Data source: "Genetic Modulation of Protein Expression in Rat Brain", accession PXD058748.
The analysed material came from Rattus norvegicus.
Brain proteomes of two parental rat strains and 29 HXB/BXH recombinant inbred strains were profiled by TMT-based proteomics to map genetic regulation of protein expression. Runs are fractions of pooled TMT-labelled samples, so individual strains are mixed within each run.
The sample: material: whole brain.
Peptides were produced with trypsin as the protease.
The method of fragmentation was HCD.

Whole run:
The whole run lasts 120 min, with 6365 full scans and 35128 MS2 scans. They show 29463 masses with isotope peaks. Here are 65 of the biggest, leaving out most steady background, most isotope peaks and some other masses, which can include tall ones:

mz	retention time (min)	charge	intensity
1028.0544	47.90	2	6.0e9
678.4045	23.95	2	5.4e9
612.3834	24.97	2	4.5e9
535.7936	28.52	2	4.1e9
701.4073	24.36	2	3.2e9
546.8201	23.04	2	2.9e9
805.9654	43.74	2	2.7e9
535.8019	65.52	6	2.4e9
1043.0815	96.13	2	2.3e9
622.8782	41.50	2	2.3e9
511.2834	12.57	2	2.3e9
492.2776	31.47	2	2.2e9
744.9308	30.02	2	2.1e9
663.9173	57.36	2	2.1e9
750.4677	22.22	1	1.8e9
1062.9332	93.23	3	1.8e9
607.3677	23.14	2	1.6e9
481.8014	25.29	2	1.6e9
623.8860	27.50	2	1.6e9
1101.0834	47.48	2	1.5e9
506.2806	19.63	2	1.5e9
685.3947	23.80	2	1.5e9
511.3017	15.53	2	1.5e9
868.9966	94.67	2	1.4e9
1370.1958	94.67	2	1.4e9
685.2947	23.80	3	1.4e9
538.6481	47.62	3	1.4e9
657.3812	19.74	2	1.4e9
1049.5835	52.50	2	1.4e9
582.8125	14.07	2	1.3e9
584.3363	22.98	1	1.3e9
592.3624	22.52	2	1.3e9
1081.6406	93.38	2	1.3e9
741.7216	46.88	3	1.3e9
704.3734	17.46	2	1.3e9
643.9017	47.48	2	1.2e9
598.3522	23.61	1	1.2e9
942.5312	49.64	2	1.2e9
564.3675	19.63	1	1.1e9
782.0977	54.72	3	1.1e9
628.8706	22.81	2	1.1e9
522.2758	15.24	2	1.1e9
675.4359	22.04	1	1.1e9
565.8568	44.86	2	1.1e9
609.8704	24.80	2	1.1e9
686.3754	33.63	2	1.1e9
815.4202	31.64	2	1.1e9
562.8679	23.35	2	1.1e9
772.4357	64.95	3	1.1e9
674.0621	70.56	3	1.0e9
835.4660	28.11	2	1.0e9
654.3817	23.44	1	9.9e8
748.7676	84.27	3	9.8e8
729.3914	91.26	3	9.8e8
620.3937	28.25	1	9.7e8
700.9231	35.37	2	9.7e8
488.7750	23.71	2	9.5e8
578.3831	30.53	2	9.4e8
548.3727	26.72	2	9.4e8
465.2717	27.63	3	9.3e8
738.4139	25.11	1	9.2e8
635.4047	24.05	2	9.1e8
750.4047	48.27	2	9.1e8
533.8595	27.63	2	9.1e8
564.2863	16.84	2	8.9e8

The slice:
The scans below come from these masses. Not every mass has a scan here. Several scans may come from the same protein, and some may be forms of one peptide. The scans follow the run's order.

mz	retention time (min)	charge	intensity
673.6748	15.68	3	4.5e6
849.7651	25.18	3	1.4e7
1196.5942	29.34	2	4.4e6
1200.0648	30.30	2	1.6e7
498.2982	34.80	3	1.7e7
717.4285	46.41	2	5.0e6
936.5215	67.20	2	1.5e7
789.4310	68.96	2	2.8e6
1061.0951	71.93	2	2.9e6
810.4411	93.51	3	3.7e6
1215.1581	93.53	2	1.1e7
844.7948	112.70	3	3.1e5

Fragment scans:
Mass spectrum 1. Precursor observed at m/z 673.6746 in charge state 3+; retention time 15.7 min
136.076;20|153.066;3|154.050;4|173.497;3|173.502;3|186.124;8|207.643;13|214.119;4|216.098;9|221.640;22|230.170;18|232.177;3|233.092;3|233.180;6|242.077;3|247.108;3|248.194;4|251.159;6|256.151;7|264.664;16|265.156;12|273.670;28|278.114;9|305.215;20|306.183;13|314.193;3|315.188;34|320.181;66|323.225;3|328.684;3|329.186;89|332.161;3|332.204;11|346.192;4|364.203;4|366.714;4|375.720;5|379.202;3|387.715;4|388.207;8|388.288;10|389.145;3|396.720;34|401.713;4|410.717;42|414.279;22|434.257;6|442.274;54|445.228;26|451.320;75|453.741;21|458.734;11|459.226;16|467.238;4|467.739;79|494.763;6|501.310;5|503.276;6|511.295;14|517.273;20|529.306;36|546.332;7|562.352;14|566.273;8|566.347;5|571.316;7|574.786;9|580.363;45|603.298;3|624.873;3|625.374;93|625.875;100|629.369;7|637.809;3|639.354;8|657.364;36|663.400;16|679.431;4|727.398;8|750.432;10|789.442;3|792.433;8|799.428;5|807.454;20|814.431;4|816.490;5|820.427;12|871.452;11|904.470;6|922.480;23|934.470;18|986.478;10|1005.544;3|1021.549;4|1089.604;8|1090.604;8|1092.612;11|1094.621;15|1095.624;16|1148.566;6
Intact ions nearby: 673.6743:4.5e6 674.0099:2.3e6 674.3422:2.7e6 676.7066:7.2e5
Peak identities: [(451.320, "y1"), (580.363, "y2"), (727.398, "y3"), (364.203, "y3^2+"), (814.431, "y4"), (871.452, "y5"), (986.478, "y6"), (442.274, "b1"), (221.640, "b1^2+"), (529.306, "b2"), (265.156, "b2^2+"), (657.364, "b3"), (329.186, "b3^2+"), (820.427, "b4"), (410.717, "b4^2+"), (934.470, "b5"), (467.739, "b5^2+"), (517.273, "b6^2+"), (1148.566, "b7"), (574.786, "b7^2+"), (603.298, "b8^2+"), (562.352, "y2-H2O"), (663.400, "y3-CH4SO"), (332.204, "y3-CH4SO^2+"), (750.432, "y4-CH4SO"), (807.454, "y5-CH4SO"), (922.480, "y6-CH4SO"), (1021.549, "y7-CH4SO"), (511.295, "b2-H2O"), (256.151, "b2-H2O^2+"), (639.354, "b3-H2O"), (320.181, "b3-H2O^2+"), (401.713, "b4-H2O^2+"), (458.734, "b5-H2O^2+"), (459.226, "b5-NH3^2+"), (566.273, "b7-NH3^2+"), (637.809, "b9-H2O^2+"), (414.279, "a1"), (501.310, "a2"), (629.369, "a3"), (792.433, "a4"), (186.124, "int(NV-CO)"), (214.119, "int(NV)"), (216.098, "int(SQ)"), (278.114, "int(YN)"), (136.076, "imm Y"), (305.215, "cleaved tag")]
Ranking:
1. [TMTpro]-HSQYNVDGSM[Oxidation]EK[TMTpro] (confidence 99%)
Source protein: Serine/threonine-protein phosphatase PGAM5, mitochondrial (Pgam5, G3V9N1)

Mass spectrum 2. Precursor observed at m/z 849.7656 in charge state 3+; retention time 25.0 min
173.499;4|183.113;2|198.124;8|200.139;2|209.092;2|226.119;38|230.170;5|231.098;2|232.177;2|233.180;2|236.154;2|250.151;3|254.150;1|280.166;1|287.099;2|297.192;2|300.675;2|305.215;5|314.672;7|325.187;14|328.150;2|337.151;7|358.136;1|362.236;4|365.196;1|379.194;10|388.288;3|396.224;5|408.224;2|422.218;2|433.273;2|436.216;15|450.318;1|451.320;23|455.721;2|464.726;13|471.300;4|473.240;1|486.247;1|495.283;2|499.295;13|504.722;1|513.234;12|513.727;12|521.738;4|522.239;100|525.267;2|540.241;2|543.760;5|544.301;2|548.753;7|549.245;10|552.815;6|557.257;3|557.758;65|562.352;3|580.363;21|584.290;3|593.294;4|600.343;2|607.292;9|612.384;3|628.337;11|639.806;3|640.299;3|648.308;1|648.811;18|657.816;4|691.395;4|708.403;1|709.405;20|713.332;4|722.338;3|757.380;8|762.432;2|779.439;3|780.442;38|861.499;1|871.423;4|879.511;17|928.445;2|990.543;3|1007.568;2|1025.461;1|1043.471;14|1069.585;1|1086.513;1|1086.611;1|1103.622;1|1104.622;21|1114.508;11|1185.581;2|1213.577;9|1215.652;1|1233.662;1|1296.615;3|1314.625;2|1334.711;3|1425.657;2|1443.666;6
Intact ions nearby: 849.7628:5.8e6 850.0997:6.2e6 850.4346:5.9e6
Peak identities: [(451.320, "y1"), (580.363, "y2"), (709.405, "y3"), (780.442, "y4"), (879.511, "y5"), (1007.568, "y6"), (1104.622, "y7"), (552.815, "y7^2+"), (1233.662, "y8"), (1334.711, "y9"), (362.236, "b1"), (499.295, "b2"), (250.151, "b2^2+"), (628.337, "b3"), (314.672, "b3^2+"), (757.380, "b4"), (379.194, "b4^2+"), (871.423, "b5"), (436.216, "b5^2+"), (928.445, "b6"), (464.726, "b6^2+"), (1043.471, "b7"), (522.239, "b7^2+"), (1114.508, "b8"), (557.758, "b8^2+"), (1213.577, "b9"), (607.292, "b9^2+"), (1314.625, "b10"), (657.816, "b10^2+"), (1443.666, "b11"), (722.338, "b11^2+"), (562.352, "y2-H2O"), (691.395, "y3-H2O"), (762.432, "y4-H2O"), (861.499, "y5-H2O"), (990.543, "y6-NH3"), (495.283, "y6-H2O^2+"), (1086.611, "y7-H2O"), (544.301, "y7-NH3^2+"), (1215.652, "y8-H2O"), (455.721, "b6-H2O^2+"), (1025.461, "b7-H2O"), (513.234, "b7-H2O^2+"), (513.727, "b7-NH3^2+"), (548.753, "b8-H2O^2+"), (549.245, "b8-NH3^2+"), (1296.615, "b10-H2O"), (648.811, "b10-H2O^2+"), (1425.657, "b11-H2O"), (713.332, "b11-H2O^2+"), (471.300, "a2"), (600.343, "a3"), (1086.513, "a8"), (1185.581, "a9"), (198.124, "int(PQ-CO)"), (226.119, "int(PQ)"), (231.098, "int(TE)"), (287.099, "int(NGD)"), (325.187, "int(PQV)"), (328.150, "int(TEP)"), (358.136, "int(NGDA)"), (396.224, "int(PQVA)"), (525.267, "int(PQVAE)"), (305.215, "cleaved tag")]
Ranking:
1. [TMTpro]-GHEENGDAVTEPQVAEEK[TMTpro] (confidence 99%)
Source protein: ATP binding cassette subfamily F member 2 (Abcf2, A0A096MIV5)

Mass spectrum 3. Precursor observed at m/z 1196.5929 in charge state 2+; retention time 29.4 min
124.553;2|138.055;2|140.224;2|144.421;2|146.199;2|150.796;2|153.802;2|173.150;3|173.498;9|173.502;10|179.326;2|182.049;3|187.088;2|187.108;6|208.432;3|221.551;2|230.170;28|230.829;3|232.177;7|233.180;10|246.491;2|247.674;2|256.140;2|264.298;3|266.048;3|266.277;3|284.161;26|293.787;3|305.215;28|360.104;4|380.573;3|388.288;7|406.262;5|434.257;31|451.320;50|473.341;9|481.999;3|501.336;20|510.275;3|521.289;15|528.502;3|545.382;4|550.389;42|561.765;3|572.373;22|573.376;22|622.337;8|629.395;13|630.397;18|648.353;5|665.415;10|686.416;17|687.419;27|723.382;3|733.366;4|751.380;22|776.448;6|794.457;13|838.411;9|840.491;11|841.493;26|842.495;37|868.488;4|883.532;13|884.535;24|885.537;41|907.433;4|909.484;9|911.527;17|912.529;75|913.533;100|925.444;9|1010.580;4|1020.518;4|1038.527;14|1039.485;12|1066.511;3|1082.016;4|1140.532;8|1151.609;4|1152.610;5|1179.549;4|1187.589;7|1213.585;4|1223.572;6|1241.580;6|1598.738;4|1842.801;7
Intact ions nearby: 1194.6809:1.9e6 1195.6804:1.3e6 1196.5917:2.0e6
Peak identities: [(451.320, "y1"), (550.389, "y2"), (665.415, "y3"), (794.457, "y4"), (909.484, "y5"), (1038.527, "y6"), (1151.609, "y7"), (434.257, "b1"), (521.289, "b2"), (622.337, "b3"), (751.380, "b4"), (838.411, "b5"), (925.444, "b6"), (1039.485, "b7"), (1140.532, "b8"), (1241.580, "b9"), (1598.738, "b12"), (1842.801, "b14"), (776.448, "y4-H2O"), (1020.518, "y6-H2O"), (733.366, "b4-H2O"), (907.433, "b6-H2O"), (1223.572, "b9-H2O"), (406.262, "a1"), (723.382, "a4"), (1213.585, "a9"), (1187.589, "parent-H2O^2+"), (360.104, "int(DED)"), (305.215, "cleaved tag"), (1152.610, "y7 13C")]
Ranking:
1. [TMTpro]-ESTESSNTTIEDEDVK[TMTpro] (confidence 99%)
Source protein: Calcium/calmodulin-dependent protein kinase type II subunit delta (Camk2d, P15791)

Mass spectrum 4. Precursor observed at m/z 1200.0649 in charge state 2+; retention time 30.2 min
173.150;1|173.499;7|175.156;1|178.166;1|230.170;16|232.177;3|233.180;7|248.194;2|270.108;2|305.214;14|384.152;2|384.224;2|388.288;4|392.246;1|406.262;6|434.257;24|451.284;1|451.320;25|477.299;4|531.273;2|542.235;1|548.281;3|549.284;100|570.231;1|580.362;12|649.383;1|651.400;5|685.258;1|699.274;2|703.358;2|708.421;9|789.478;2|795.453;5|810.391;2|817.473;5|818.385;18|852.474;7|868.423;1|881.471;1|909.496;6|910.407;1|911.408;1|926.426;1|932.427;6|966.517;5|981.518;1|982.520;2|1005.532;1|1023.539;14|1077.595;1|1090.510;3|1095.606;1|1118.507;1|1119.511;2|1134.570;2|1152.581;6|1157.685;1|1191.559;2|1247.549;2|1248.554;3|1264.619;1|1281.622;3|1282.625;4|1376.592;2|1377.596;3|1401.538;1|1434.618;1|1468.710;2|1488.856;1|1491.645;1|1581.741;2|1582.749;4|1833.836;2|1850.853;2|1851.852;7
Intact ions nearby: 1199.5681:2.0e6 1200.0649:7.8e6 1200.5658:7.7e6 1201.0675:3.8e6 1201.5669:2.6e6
Peak identities: [(451.320, "y1"), (580.362, "y2"), (651.400, "y3"), (708.421, "y4"), (795.453, "y5"), (852.474, "y6"), (909.496, "y7"), (966.517, "y8"), (1023.539, "y9"), (1152.581, "y10"), (1281.622, "y11"), (1581.741, "y13"), (1850.853, "y16"), (434.257, "b1"), (549.284, "b2"), (703.358, "b4"), (818.385, "b5"), (932.427, "b6"), (1118.507, "b7"), (1247.549, "b8"), (1376.592, "b9"), (1005.532, "y9-H2O"), (1134.570, "y10-H2O"), (1833.836, "y16-NH3"), (531.273, "b2-H2O"), (406.262, "a1"), (1090.510, "a7"), (1191.559, "parent-NH3^2+"), (270.108, "int(DPG)"), (384.152, "int(PGDN)"), (570.231, "int(PGDNW)"), (699.274, "int(PGDNWE)"), (305.214, "cleaved tag"), (1248.554, "b8 13C"), (1282.625, "y11 13C")]
Ranking:
1. [TMTpro]-EDPGDNWEEGGGGSGAEK[TMTpro] (confidence 99%)
Source protein: Protein CDV3 homolog (Cdv3, Q5XIM5)

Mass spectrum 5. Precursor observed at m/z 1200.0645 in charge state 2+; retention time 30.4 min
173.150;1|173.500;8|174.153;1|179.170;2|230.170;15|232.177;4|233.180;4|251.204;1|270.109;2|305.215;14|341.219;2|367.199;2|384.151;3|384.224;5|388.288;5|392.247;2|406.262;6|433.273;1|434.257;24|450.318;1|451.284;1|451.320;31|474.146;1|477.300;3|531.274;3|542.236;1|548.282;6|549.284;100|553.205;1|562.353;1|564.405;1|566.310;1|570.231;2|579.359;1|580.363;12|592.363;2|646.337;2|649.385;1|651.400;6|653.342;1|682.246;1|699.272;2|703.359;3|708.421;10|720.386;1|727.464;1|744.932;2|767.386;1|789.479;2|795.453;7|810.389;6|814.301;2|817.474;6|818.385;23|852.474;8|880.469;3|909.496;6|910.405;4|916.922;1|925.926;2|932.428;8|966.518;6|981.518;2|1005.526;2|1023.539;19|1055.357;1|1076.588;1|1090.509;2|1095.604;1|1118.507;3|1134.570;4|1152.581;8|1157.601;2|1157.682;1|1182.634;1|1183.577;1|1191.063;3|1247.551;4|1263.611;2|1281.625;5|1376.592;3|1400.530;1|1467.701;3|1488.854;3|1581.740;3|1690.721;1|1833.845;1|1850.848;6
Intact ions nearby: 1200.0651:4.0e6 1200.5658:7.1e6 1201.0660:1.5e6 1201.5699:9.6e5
Same precursor as scan 4 and at about the same time. The peaks in common include that scan's y6, y7, y8, y9, y10, y11, y13 and y16.
Peak identities: [(451.320, "y1"), (580.363, "y2"), (651.400, "y3"), (708.421, "y4"), (795.453, "y5"), (852.474, "y6"), (909.496, "y7"), (966.518, "y8"), (1023.539, "y9"), (1152.581, "y10"), (1281.625, "y11"), (1467.701, "y12"), (1581.740, "y13"), (1850.848, "y16"), (925.926, "y16^2+"), (434.257, "b1"), (549.284, "b2"), (646.337, "b3"), (703.359, "b4"), (818.385, "b5"), (932.428, "b6"), (1118.507, "b7"), (1247.551, "b8"), (1376.592, "b9"), (562.353, "y2-H2O"), (1005.526, "y9-H2O"), (1134.570, "y10-H2O"), (1263.611, "y11-H2O"), (916.922, "y16-H2O^2+"), (531.274, "b2-H2O"), (406.262, "a1"), (1090.509, "a7"), (1191.063, "parent-H2O^2+"), (270.109, "int(DPG)"), (384.151, "int(PGDN)"), (570.231, "int(PGDNW)"), (699.272, "int(PGDNWE)"), (305.215, "cleaved tag")]
Ranking:
1. [TMTpro]-EDPGDNWEEGGGGSGAEK[TMTpro] (confidence 99%)
Source protein: Protein CDV3 homolog (Cdv3, Q5XIM5)

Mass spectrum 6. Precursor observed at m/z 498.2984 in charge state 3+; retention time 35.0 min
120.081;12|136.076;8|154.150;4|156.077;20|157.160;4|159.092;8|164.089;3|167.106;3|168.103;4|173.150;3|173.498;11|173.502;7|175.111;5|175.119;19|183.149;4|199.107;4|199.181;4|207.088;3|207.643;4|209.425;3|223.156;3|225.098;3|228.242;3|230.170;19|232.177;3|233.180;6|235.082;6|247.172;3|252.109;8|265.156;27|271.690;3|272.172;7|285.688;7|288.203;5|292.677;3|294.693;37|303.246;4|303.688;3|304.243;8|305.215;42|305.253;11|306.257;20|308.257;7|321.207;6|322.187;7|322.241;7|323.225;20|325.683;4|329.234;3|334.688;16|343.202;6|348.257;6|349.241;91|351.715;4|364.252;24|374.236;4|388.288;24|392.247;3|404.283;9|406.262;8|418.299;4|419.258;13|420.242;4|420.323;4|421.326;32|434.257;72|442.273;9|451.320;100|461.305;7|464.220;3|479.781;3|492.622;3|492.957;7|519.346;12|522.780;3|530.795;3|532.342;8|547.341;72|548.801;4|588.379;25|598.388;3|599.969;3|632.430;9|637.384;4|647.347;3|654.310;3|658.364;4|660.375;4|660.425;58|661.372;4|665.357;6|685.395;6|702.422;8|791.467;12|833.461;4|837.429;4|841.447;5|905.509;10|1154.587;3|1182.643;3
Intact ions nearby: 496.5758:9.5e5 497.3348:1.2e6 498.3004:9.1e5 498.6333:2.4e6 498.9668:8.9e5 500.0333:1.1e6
Peak identities: [(451.320, "y1"), (588.379, "y2"), (294.693, "y2^2+"), (702.422, "y3"), (351.715, "y3^2+"), (833.461, "y4"), (434.257, "b1"), (547.341, "b2"), (660.425, "b3"), (791.467, "b4"), (905.509, "b5"), (685.395, "y3-NH3"), (343.202, "y3-NH3^2+"), (406.262, "a1"), (519.346, "a2"), (632.430, "a3"), (492.622, "parent-NH3^3+"), (305.215, "cleaved tag")]
Ranking:
1. [TMTpro]-ELLMNHK[TMTpro] (confidence 95%)
Source protein: Actin-associated protein FAM107A (Fam107a, M0R3K6)

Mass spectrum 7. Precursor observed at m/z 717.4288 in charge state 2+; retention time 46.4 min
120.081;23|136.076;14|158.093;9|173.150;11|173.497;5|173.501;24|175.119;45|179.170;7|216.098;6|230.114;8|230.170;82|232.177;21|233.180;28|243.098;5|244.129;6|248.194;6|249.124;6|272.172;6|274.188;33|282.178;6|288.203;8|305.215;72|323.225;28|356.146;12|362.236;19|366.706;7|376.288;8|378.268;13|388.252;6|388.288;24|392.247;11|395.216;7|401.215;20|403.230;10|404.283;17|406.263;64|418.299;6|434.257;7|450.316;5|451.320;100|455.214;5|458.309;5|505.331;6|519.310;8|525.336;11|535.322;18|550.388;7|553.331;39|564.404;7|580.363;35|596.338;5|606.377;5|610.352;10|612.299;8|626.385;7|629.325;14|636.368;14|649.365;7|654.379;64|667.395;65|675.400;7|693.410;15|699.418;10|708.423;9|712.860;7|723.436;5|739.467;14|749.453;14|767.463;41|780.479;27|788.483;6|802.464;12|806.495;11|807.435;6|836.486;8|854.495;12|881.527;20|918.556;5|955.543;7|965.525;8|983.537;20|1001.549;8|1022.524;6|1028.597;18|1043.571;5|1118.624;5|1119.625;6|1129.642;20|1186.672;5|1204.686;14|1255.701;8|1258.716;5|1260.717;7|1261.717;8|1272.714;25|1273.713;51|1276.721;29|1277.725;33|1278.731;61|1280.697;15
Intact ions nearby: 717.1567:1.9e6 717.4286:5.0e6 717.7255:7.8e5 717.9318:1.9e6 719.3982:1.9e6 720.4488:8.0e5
Peak identities: [(451.320, "y1"), (580.363, "y2"), (667.395, "y3"), (780.479, "y4"), (881.527, "y5"), (1028.597, "y6"), (406.263, "b1"), (553.331, "b2"), (654.379, "b3"), (767.463, "b4"), (854.495, "b5"), (983.537, "b6"), (535.322, "b2-H2O"), (636.368, "b3-H2O"), (749.453, "b4-H2O"), (836.486, "b5-H2O"), (965.525, "b6-H2O"), (378.268, "a1"), (525.336, "a2"), (626.385, "a3"), (739.467, "a4"), (955.543, "a6"), (708.423, "parent-H2O^2+"), (120.081, "imm F"), (305.215, "cleaved tag")]
Ranking:
1. [TMTpro]-TFTLSEK[TMTpro] (confidence 99%)
Source protein: SLAIN motif family, member 1 (Slain1, A0A8I5ZRS3)

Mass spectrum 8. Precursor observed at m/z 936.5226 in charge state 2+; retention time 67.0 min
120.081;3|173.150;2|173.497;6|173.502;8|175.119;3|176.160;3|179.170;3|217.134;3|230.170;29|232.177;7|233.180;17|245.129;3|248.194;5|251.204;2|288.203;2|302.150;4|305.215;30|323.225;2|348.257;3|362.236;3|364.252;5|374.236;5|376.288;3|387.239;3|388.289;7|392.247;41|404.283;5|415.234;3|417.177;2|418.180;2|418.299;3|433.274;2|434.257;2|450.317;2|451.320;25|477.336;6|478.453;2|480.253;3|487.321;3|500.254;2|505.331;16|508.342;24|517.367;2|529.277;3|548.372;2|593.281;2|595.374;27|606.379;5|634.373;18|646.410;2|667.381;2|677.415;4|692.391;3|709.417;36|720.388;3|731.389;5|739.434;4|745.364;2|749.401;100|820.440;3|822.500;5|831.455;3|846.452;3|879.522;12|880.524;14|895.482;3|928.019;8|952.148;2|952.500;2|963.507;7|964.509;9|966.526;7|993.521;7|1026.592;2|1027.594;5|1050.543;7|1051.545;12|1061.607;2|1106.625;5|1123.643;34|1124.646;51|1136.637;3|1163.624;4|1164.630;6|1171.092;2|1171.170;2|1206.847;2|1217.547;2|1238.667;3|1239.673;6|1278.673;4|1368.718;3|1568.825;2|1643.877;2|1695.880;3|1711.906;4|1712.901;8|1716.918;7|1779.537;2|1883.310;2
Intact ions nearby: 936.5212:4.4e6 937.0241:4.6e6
Peak identities: [(451.320, "y1"), (508.342, "y2"), (595.374, "y3"), (709.417, "y4"), (822.500, "y5"), (879.522, "y6"), (1026.592, "y7"), (1123.643, "y8"), (1238.667, "y9"), (392.247, "b1"), (505.331, "b2"), (634.373, "b3"), (749.401, "b4"), (846.452, "b5"), (993.521, "b6"), (1050.543, "b7"), (1163.624, "b8"), (692.391, "y4-NH3"), (1106.625, "y8-NH3"), (487.321, "b2-H2O"), (731.389, "b4-H2O"), (364.252, "a1"), (477.336, "a2"), (606.379, "a3"), (217.134, "int(PF-CO)"), (245.129, "int(PF)"), (302.150, "int(PFG)"), (415.234, "int(PFGI)"), (417.177, "int(DPFG)"), (529.277, "int(PFGIN)"), (120.081, "imm F"), (305.215, "cleaved tag")]
Ranking:
1. [TMTpro]-SLEDPFGINSGK[TMTpro] (confidence 99%)
Source protein: Integrin alpha-1 (Itga1, P18614)

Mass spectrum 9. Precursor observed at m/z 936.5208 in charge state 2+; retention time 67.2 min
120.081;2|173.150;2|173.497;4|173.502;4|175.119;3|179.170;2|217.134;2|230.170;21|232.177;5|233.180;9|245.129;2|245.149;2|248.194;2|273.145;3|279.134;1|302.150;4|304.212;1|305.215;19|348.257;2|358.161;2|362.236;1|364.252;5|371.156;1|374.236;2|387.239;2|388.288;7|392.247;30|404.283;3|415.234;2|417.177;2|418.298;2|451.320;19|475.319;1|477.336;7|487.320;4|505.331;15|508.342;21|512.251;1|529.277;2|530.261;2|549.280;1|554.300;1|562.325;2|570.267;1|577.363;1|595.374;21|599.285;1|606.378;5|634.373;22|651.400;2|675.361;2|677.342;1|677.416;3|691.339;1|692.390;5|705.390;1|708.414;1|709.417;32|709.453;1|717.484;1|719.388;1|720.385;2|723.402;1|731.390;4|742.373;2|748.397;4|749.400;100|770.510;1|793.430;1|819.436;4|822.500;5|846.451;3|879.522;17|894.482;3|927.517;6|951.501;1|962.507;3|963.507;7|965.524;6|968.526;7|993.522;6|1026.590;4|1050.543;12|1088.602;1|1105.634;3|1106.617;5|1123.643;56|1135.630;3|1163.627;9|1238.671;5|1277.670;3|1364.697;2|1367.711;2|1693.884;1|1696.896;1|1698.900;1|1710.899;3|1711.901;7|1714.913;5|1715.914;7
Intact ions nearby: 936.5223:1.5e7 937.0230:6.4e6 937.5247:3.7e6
The same precursor as scan 8 and at about the same time. Recurring here: that scan's y2, y3, y4, y5, y6, y7, y8 and y9.
Peak identities: [(451.320, "y1"), (508.342, "y2"), (595.374, "y3"), (709.417, "y4"), (822.500, "y5"), (879.522, "y6"), (1026.590, "y7"), (1123.643, "y8"), (562.325, "y8^2+"), (1238.671, "y9"), (1367.711, "y10"), (392.247, "b1"), (505.331, "b2"), (634.373, "b3"), (749.400, "b4"), (846.451, "b5"), (993.522, "b6"), (1050.543, "b7"), (1163.627, "b8"), (1277.670, "b9"), (1364.697, "b10"), (577.363, "y3-H2O"), (692.390, "y4-NH3"), (1105.634, "y8-H2O"), (1106.617, "y8-NH3"), (675.361, "y10-H2O^2+"), (487.320, "b2-H2O"), (731.390, "b4-H2O"), (364.252, "a1"), (477.336, "a2"), (606.378, "a3"), (965.524, "a6"), (1135.630, "a8"), (927.517, "parent-H2O^2+"), (217.134, "int(PF-CO)"), (245.129, "int(PF)"), (302.150, "int(PFG)"), (358.161, "int(LED)"), (415.234, "int(PFGI)"), (417.177, "int(DPFG)"), (529.277, "int(PFGIN)"), (120.081, "imm F"), (305.215, "cleaved tag")]
Ranking:
1. [TMTpro]-SLEDPFGINSGK[TMTpro] (confidence 99%)
Source protein: Integrin alpha-1 (Itga1, P18614)

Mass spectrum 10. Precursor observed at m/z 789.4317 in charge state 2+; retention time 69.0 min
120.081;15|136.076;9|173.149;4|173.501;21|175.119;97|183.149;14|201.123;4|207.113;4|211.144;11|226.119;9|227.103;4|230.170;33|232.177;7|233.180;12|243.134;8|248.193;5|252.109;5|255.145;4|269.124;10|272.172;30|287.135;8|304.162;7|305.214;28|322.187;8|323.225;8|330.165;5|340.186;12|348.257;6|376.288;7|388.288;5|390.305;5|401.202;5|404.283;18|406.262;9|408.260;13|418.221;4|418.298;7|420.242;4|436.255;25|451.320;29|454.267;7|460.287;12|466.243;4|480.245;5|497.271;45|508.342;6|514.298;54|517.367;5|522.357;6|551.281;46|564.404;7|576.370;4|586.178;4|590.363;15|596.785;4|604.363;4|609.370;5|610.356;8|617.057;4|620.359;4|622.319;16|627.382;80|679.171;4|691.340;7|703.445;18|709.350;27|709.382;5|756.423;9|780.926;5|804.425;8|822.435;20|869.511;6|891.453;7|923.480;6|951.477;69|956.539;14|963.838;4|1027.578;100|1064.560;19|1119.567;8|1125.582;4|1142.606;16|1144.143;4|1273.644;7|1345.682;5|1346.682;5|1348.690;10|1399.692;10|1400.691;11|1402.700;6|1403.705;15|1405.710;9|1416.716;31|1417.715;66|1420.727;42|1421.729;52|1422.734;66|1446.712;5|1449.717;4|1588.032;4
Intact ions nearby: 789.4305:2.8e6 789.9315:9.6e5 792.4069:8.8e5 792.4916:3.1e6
Peak identities: [(175.119, "y1"), (304.162, "y2"), (514.298, "y4"), (627.382, "y5"), (756.423, "y6"), (869.511, "y7"), (956.539, "y8"), (1027.578, "y9"), (1142.606, "y10"), (436.255, "b1"), (551.281, "b2"), (622.319, "b3"), (709.350, "b4"), (822.435, "b5"), (951.477, "b6"), (1064.560, "b7"), (287.135, "y2-NH3"), (497.271, "y4-NH3"), (609.370, "y5-H2O"), (610.356, "y5-NH3"), (1125.582, "y10-NH3"), (691.340, "b4-H2O"), (804.425, "b5-H2O"), (408.260, "a1"), (923.480, "a6"), (183.149, "int(IP-CO)"), (201.123, "int(SL)"), (211.144, "int(IP)"), (243.134, "int(LE)"), (330.165, "int(SLE)"), (340.186, "int(EIP)"), (401.202, "int(ASLE)"), (305.214, "cleaved tag")]
Ranking:
1. [TMTpro]-MDASLEIPLER (confidence 99%)
Source protein: Integrator complex subunit 13 (Ints13, A0A8I5ZWB2)

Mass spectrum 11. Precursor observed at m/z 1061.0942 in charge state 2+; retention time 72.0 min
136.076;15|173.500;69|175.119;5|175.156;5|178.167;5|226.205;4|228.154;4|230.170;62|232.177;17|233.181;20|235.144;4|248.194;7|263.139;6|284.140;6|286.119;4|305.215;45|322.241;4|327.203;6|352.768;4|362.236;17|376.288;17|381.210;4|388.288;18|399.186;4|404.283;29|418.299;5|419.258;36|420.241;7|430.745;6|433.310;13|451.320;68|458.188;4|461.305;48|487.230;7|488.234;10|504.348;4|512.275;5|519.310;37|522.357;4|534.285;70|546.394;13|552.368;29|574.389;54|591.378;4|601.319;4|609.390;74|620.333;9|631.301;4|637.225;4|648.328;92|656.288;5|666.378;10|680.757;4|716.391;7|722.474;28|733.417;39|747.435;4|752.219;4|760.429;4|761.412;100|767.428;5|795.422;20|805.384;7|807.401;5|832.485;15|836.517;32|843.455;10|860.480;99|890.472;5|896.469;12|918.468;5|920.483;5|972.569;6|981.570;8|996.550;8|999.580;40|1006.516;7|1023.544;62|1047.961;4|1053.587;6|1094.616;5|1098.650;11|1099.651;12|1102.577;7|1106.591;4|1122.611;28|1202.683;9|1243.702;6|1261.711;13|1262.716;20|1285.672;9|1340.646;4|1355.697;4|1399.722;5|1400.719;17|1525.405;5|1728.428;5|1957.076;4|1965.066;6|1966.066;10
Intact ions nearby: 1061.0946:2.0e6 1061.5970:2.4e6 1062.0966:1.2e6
Peak identities: [(451.320, "y1"), (552.368, "y2"), (609.390, "y3"), (722.474, "y4"), (836.517, "y5"), (999.580, "y6"), (1098.650, "y7"), (1261.711, "y8"), (419.258, "b1"), (534.285, "b2"), (648.328, "b3"), (761.412, "b4"), (860.480, "b5"), (1023.544, "b6"), (1122.611, "b7"), (1285.672, "b8"), (1399.722, "b9"), (433.310, "y1-H2O"), (591.378, "y3-H2O"), (981.570, "y6-H2O"), (1243.702, "y8-H2O"), (631.301, "b3-NH3"), (843.455, "b5-NH3"), (1006.516, "b6-NH3"), (620.333, "a3"), (733.417, "a4"), (832.485, "a5"), (1094.616, "a7"), (235.144, "int(VY-CO)"), (263.139, "int(VY)"), (327.203, "int(NLV)"), (136.076, "imm Y"), (305.215, "cleaved tag"), (1099.651, "y7 13C")]
Ranking:
1. [TMTpro]-NDNLVYVYNLGTK[TMTpro] (confidence 99%)
Source protein: Laminin subunit alpha-4 (Lama4, F1LTF8)

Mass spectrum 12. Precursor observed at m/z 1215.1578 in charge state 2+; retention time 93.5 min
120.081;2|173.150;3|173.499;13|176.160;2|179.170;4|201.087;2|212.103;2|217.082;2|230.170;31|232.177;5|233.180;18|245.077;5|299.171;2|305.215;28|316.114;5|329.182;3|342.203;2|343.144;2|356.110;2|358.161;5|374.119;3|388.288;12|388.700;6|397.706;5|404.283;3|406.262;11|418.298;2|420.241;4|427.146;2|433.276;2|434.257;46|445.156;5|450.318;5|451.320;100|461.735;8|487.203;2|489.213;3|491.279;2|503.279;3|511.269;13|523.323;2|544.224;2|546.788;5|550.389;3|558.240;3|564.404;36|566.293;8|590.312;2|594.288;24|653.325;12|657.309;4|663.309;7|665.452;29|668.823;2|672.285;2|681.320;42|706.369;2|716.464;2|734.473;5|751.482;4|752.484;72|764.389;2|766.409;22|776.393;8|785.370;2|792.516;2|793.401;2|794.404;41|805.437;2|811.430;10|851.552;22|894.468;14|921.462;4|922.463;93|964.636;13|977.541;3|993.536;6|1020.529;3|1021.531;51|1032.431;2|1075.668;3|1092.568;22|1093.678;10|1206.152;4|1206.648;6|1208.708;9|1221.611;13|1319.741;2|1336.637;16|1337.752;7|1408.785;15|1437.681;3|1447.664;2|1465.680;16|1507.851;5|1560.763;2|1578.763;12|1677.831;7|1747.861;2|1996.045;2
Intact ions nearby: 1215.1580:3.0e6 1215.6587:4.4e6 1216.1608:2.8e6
Peak identities: [(451.320, "y1"), (564.404, "y2"), (665.452, "y3"), (752.484, "y4"), (851.552, "y5"), (964.636, "y6"), (1093.678, "y7"), (1208.708, "y8"), (1337.752, "y9"), (1408.785, "y10"), (1507.851, "y11"), (1996.045, "y15"), (434.257, "b1"), (594.288, "b2"), (681.320, "b3"), (794.404, "b4"), (922.463, "b5"), (1021.531, "b6"), (1092.568, "b7"), (1221.611, "b8"), (1336.637, "b9"), (1465.680, "b10"), (1578.763, "b11"), (1677.831, "b12"), (734.473, "y4-H2O"), (1075.668, "y7-H2O"), (1319.741, "y9-H2O"), (663.309, "b3-H2O"), (776.393, "b4-H2O"), (1447.664, "b10-H2O"), (1560.763, "b11-H2O"), (406.262, "a1"), (566.293, "a2"), (653.325, "a3"), (766.409, "a4"), (894.468, "a5"), (993.536, "a6"), (1437.681, "a10"), (1206.152, "parent-H2O^2+"), (1206.648, "parent-NH3^2+"), (201.087, "int(AE)"), (217.082, "int(ED-CO)"), (245.077, "int(ED)"), (299.171, "int(QVA)"), (316.114, "int(AED)"), (329.182, "int(SLQ)"), (342.203, "int(ELV)"), (356.110, "int(EDE-H2O)"), (358.161, "int(DEL)"), (374.119, "int(EDE)"), (445.156, "int(AEDE)"), (487.203, "int(EDEL)"), (489.213, "int(C[Carbamidomethyl]SLQ)"), (305.215, "cleaved tag")]
Ranking:
1. [TMTpro]-EC[Carbamidomethyl]SLQVAEDELVSTLK[TMTpro] (confidence 99%)
Source protein: Ubiquitin-like protein 4A (Ubl4a, B2GV38)

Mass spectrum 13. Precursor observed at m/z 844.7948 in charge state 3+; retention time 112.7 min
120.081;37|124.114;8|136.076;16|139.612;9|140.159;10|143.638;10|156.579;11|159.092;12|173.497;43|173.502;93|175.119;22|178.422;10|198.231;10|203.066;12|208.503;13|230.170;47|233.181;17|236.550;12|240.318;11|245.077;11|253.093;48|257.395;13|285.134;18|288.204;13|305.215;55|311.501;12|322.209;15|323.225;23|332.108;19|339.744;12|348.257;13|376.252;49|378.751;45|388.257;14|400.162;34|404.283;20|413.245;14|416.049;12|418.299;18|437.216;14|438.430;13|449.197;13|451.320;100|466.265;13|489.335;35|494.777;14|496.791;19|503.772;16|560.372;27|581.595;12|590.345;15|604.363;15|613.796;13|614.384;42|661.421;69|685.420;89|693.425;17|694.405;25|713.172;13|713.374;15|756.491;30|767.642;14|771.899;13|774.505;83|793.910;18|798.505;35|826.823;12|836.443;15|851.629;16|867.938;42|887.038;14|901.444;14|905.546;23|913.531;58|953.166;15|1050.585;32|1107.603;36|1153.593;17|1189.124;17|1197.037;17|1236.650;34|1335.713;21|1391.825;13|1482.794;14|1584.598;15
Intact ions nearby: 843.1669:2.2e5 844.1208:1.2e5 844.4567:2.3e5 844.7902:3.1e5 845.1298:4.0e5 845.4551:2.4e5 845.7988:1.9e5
Peak identities: [(451.320, "y1"), (614.384, "y2"), (685.420, "y3"), (798.505, "y4"), (913.531, "y5"), (1050.585, "y6"), (376.252, "b1"), (489.335, "b2"), (560.372, "b3"), (661.421, "b4"), (774.505, "b5"), (905.546, "b6"), (1107.603, "b8"), (1236.650, "b9"), (1335.713, "b10"), (1482.794, "b11"), (867.938, "b13^2+"), (756.491, "b5-H2O"), (348.257, "a1"), (203.066, "int(SD)"), (245.077, "int(DE)"), (253.093, "int(HD)"), (285.134, "int(FH)"), (332.108, "int(SDE)"), (400.162, "int(FHD)"), (437.216, "int(HDIA)"), (120.081, "imm F"), (136.076, "imm Y"), (305.215, "cleaved tag")]
Ranking:
1. [TMTpro]-AIATLMSDEVFHDIAYK[TMTpro] (confidence 99%)
Source protein: Isoform 3 of Electrogenic sodium bicarbonate cotransporter 1 (Slc4a4, Q9JI66-3) (or a close relative)

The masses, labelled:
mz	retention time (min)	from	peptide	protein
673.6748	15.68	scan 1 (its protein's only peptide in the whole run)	[TMTpro]-HSQYNVDGSM[Oxidation]EK[TMTpro]	Pgam5 (rests on one peptide)
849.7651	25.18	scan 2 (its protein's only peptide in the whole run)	[TMTpro]-GHEENGDAVTEPQVAEEK[TMTpro]	Abcf2 (rests on one peptide)
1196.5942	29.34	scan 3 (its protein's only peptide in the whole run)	[TMTpro]-ESTESSNTTIEDEDVK[TMTpro]	Camk2d (rests on one peptide)
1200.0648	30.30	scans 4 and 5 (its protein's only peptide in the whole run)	[TMTpro]-EDPGDNWEEGGGGSGAEK[TMTpro]	Cdv3 (rests on one peptide)
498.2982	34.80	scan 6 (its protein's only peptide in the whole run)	[TMTpro]-ELLMNHK[TMTpro]	Fam107a (rests on one peptide)
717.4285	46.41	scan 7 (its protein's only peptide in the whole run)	[TMTpro]-TFTLSEK[TMTpro]	Slain1 (rests on one peptide)
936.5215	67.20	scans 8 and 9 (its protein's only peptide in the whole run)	[TMTpro]-SLEDPFGINSGK[TMTpro]	Itga1 (rests on one peptide)
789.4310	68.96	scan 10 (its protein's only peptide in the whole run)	[TMTpro]-MDASLEIPLER	Ints13 (rests on one peptide)
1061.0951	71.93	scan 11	[TMTpro]-NDNLVYVYNLGTK[TMTpro]	Lama4
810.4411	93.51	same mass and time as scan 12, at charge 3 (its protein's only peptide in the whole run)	[TMTpro]-EC[Carbamidomethyl]SLQVAEDELVSTLK[TMTpro]	Ubl4a (rests on one peptide)
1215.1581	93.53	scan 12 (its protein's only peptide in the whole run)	[TMTpro]-EC[Carbamidomethyl]SLQVAEDELVSTLK[TMTpro]	Ubl4a (rests on one peptide)
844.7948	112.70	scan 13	[TMTpro]-AIATLMSDEVFHDIAYK[TMTpro]	Slc4a4 (or a close relative)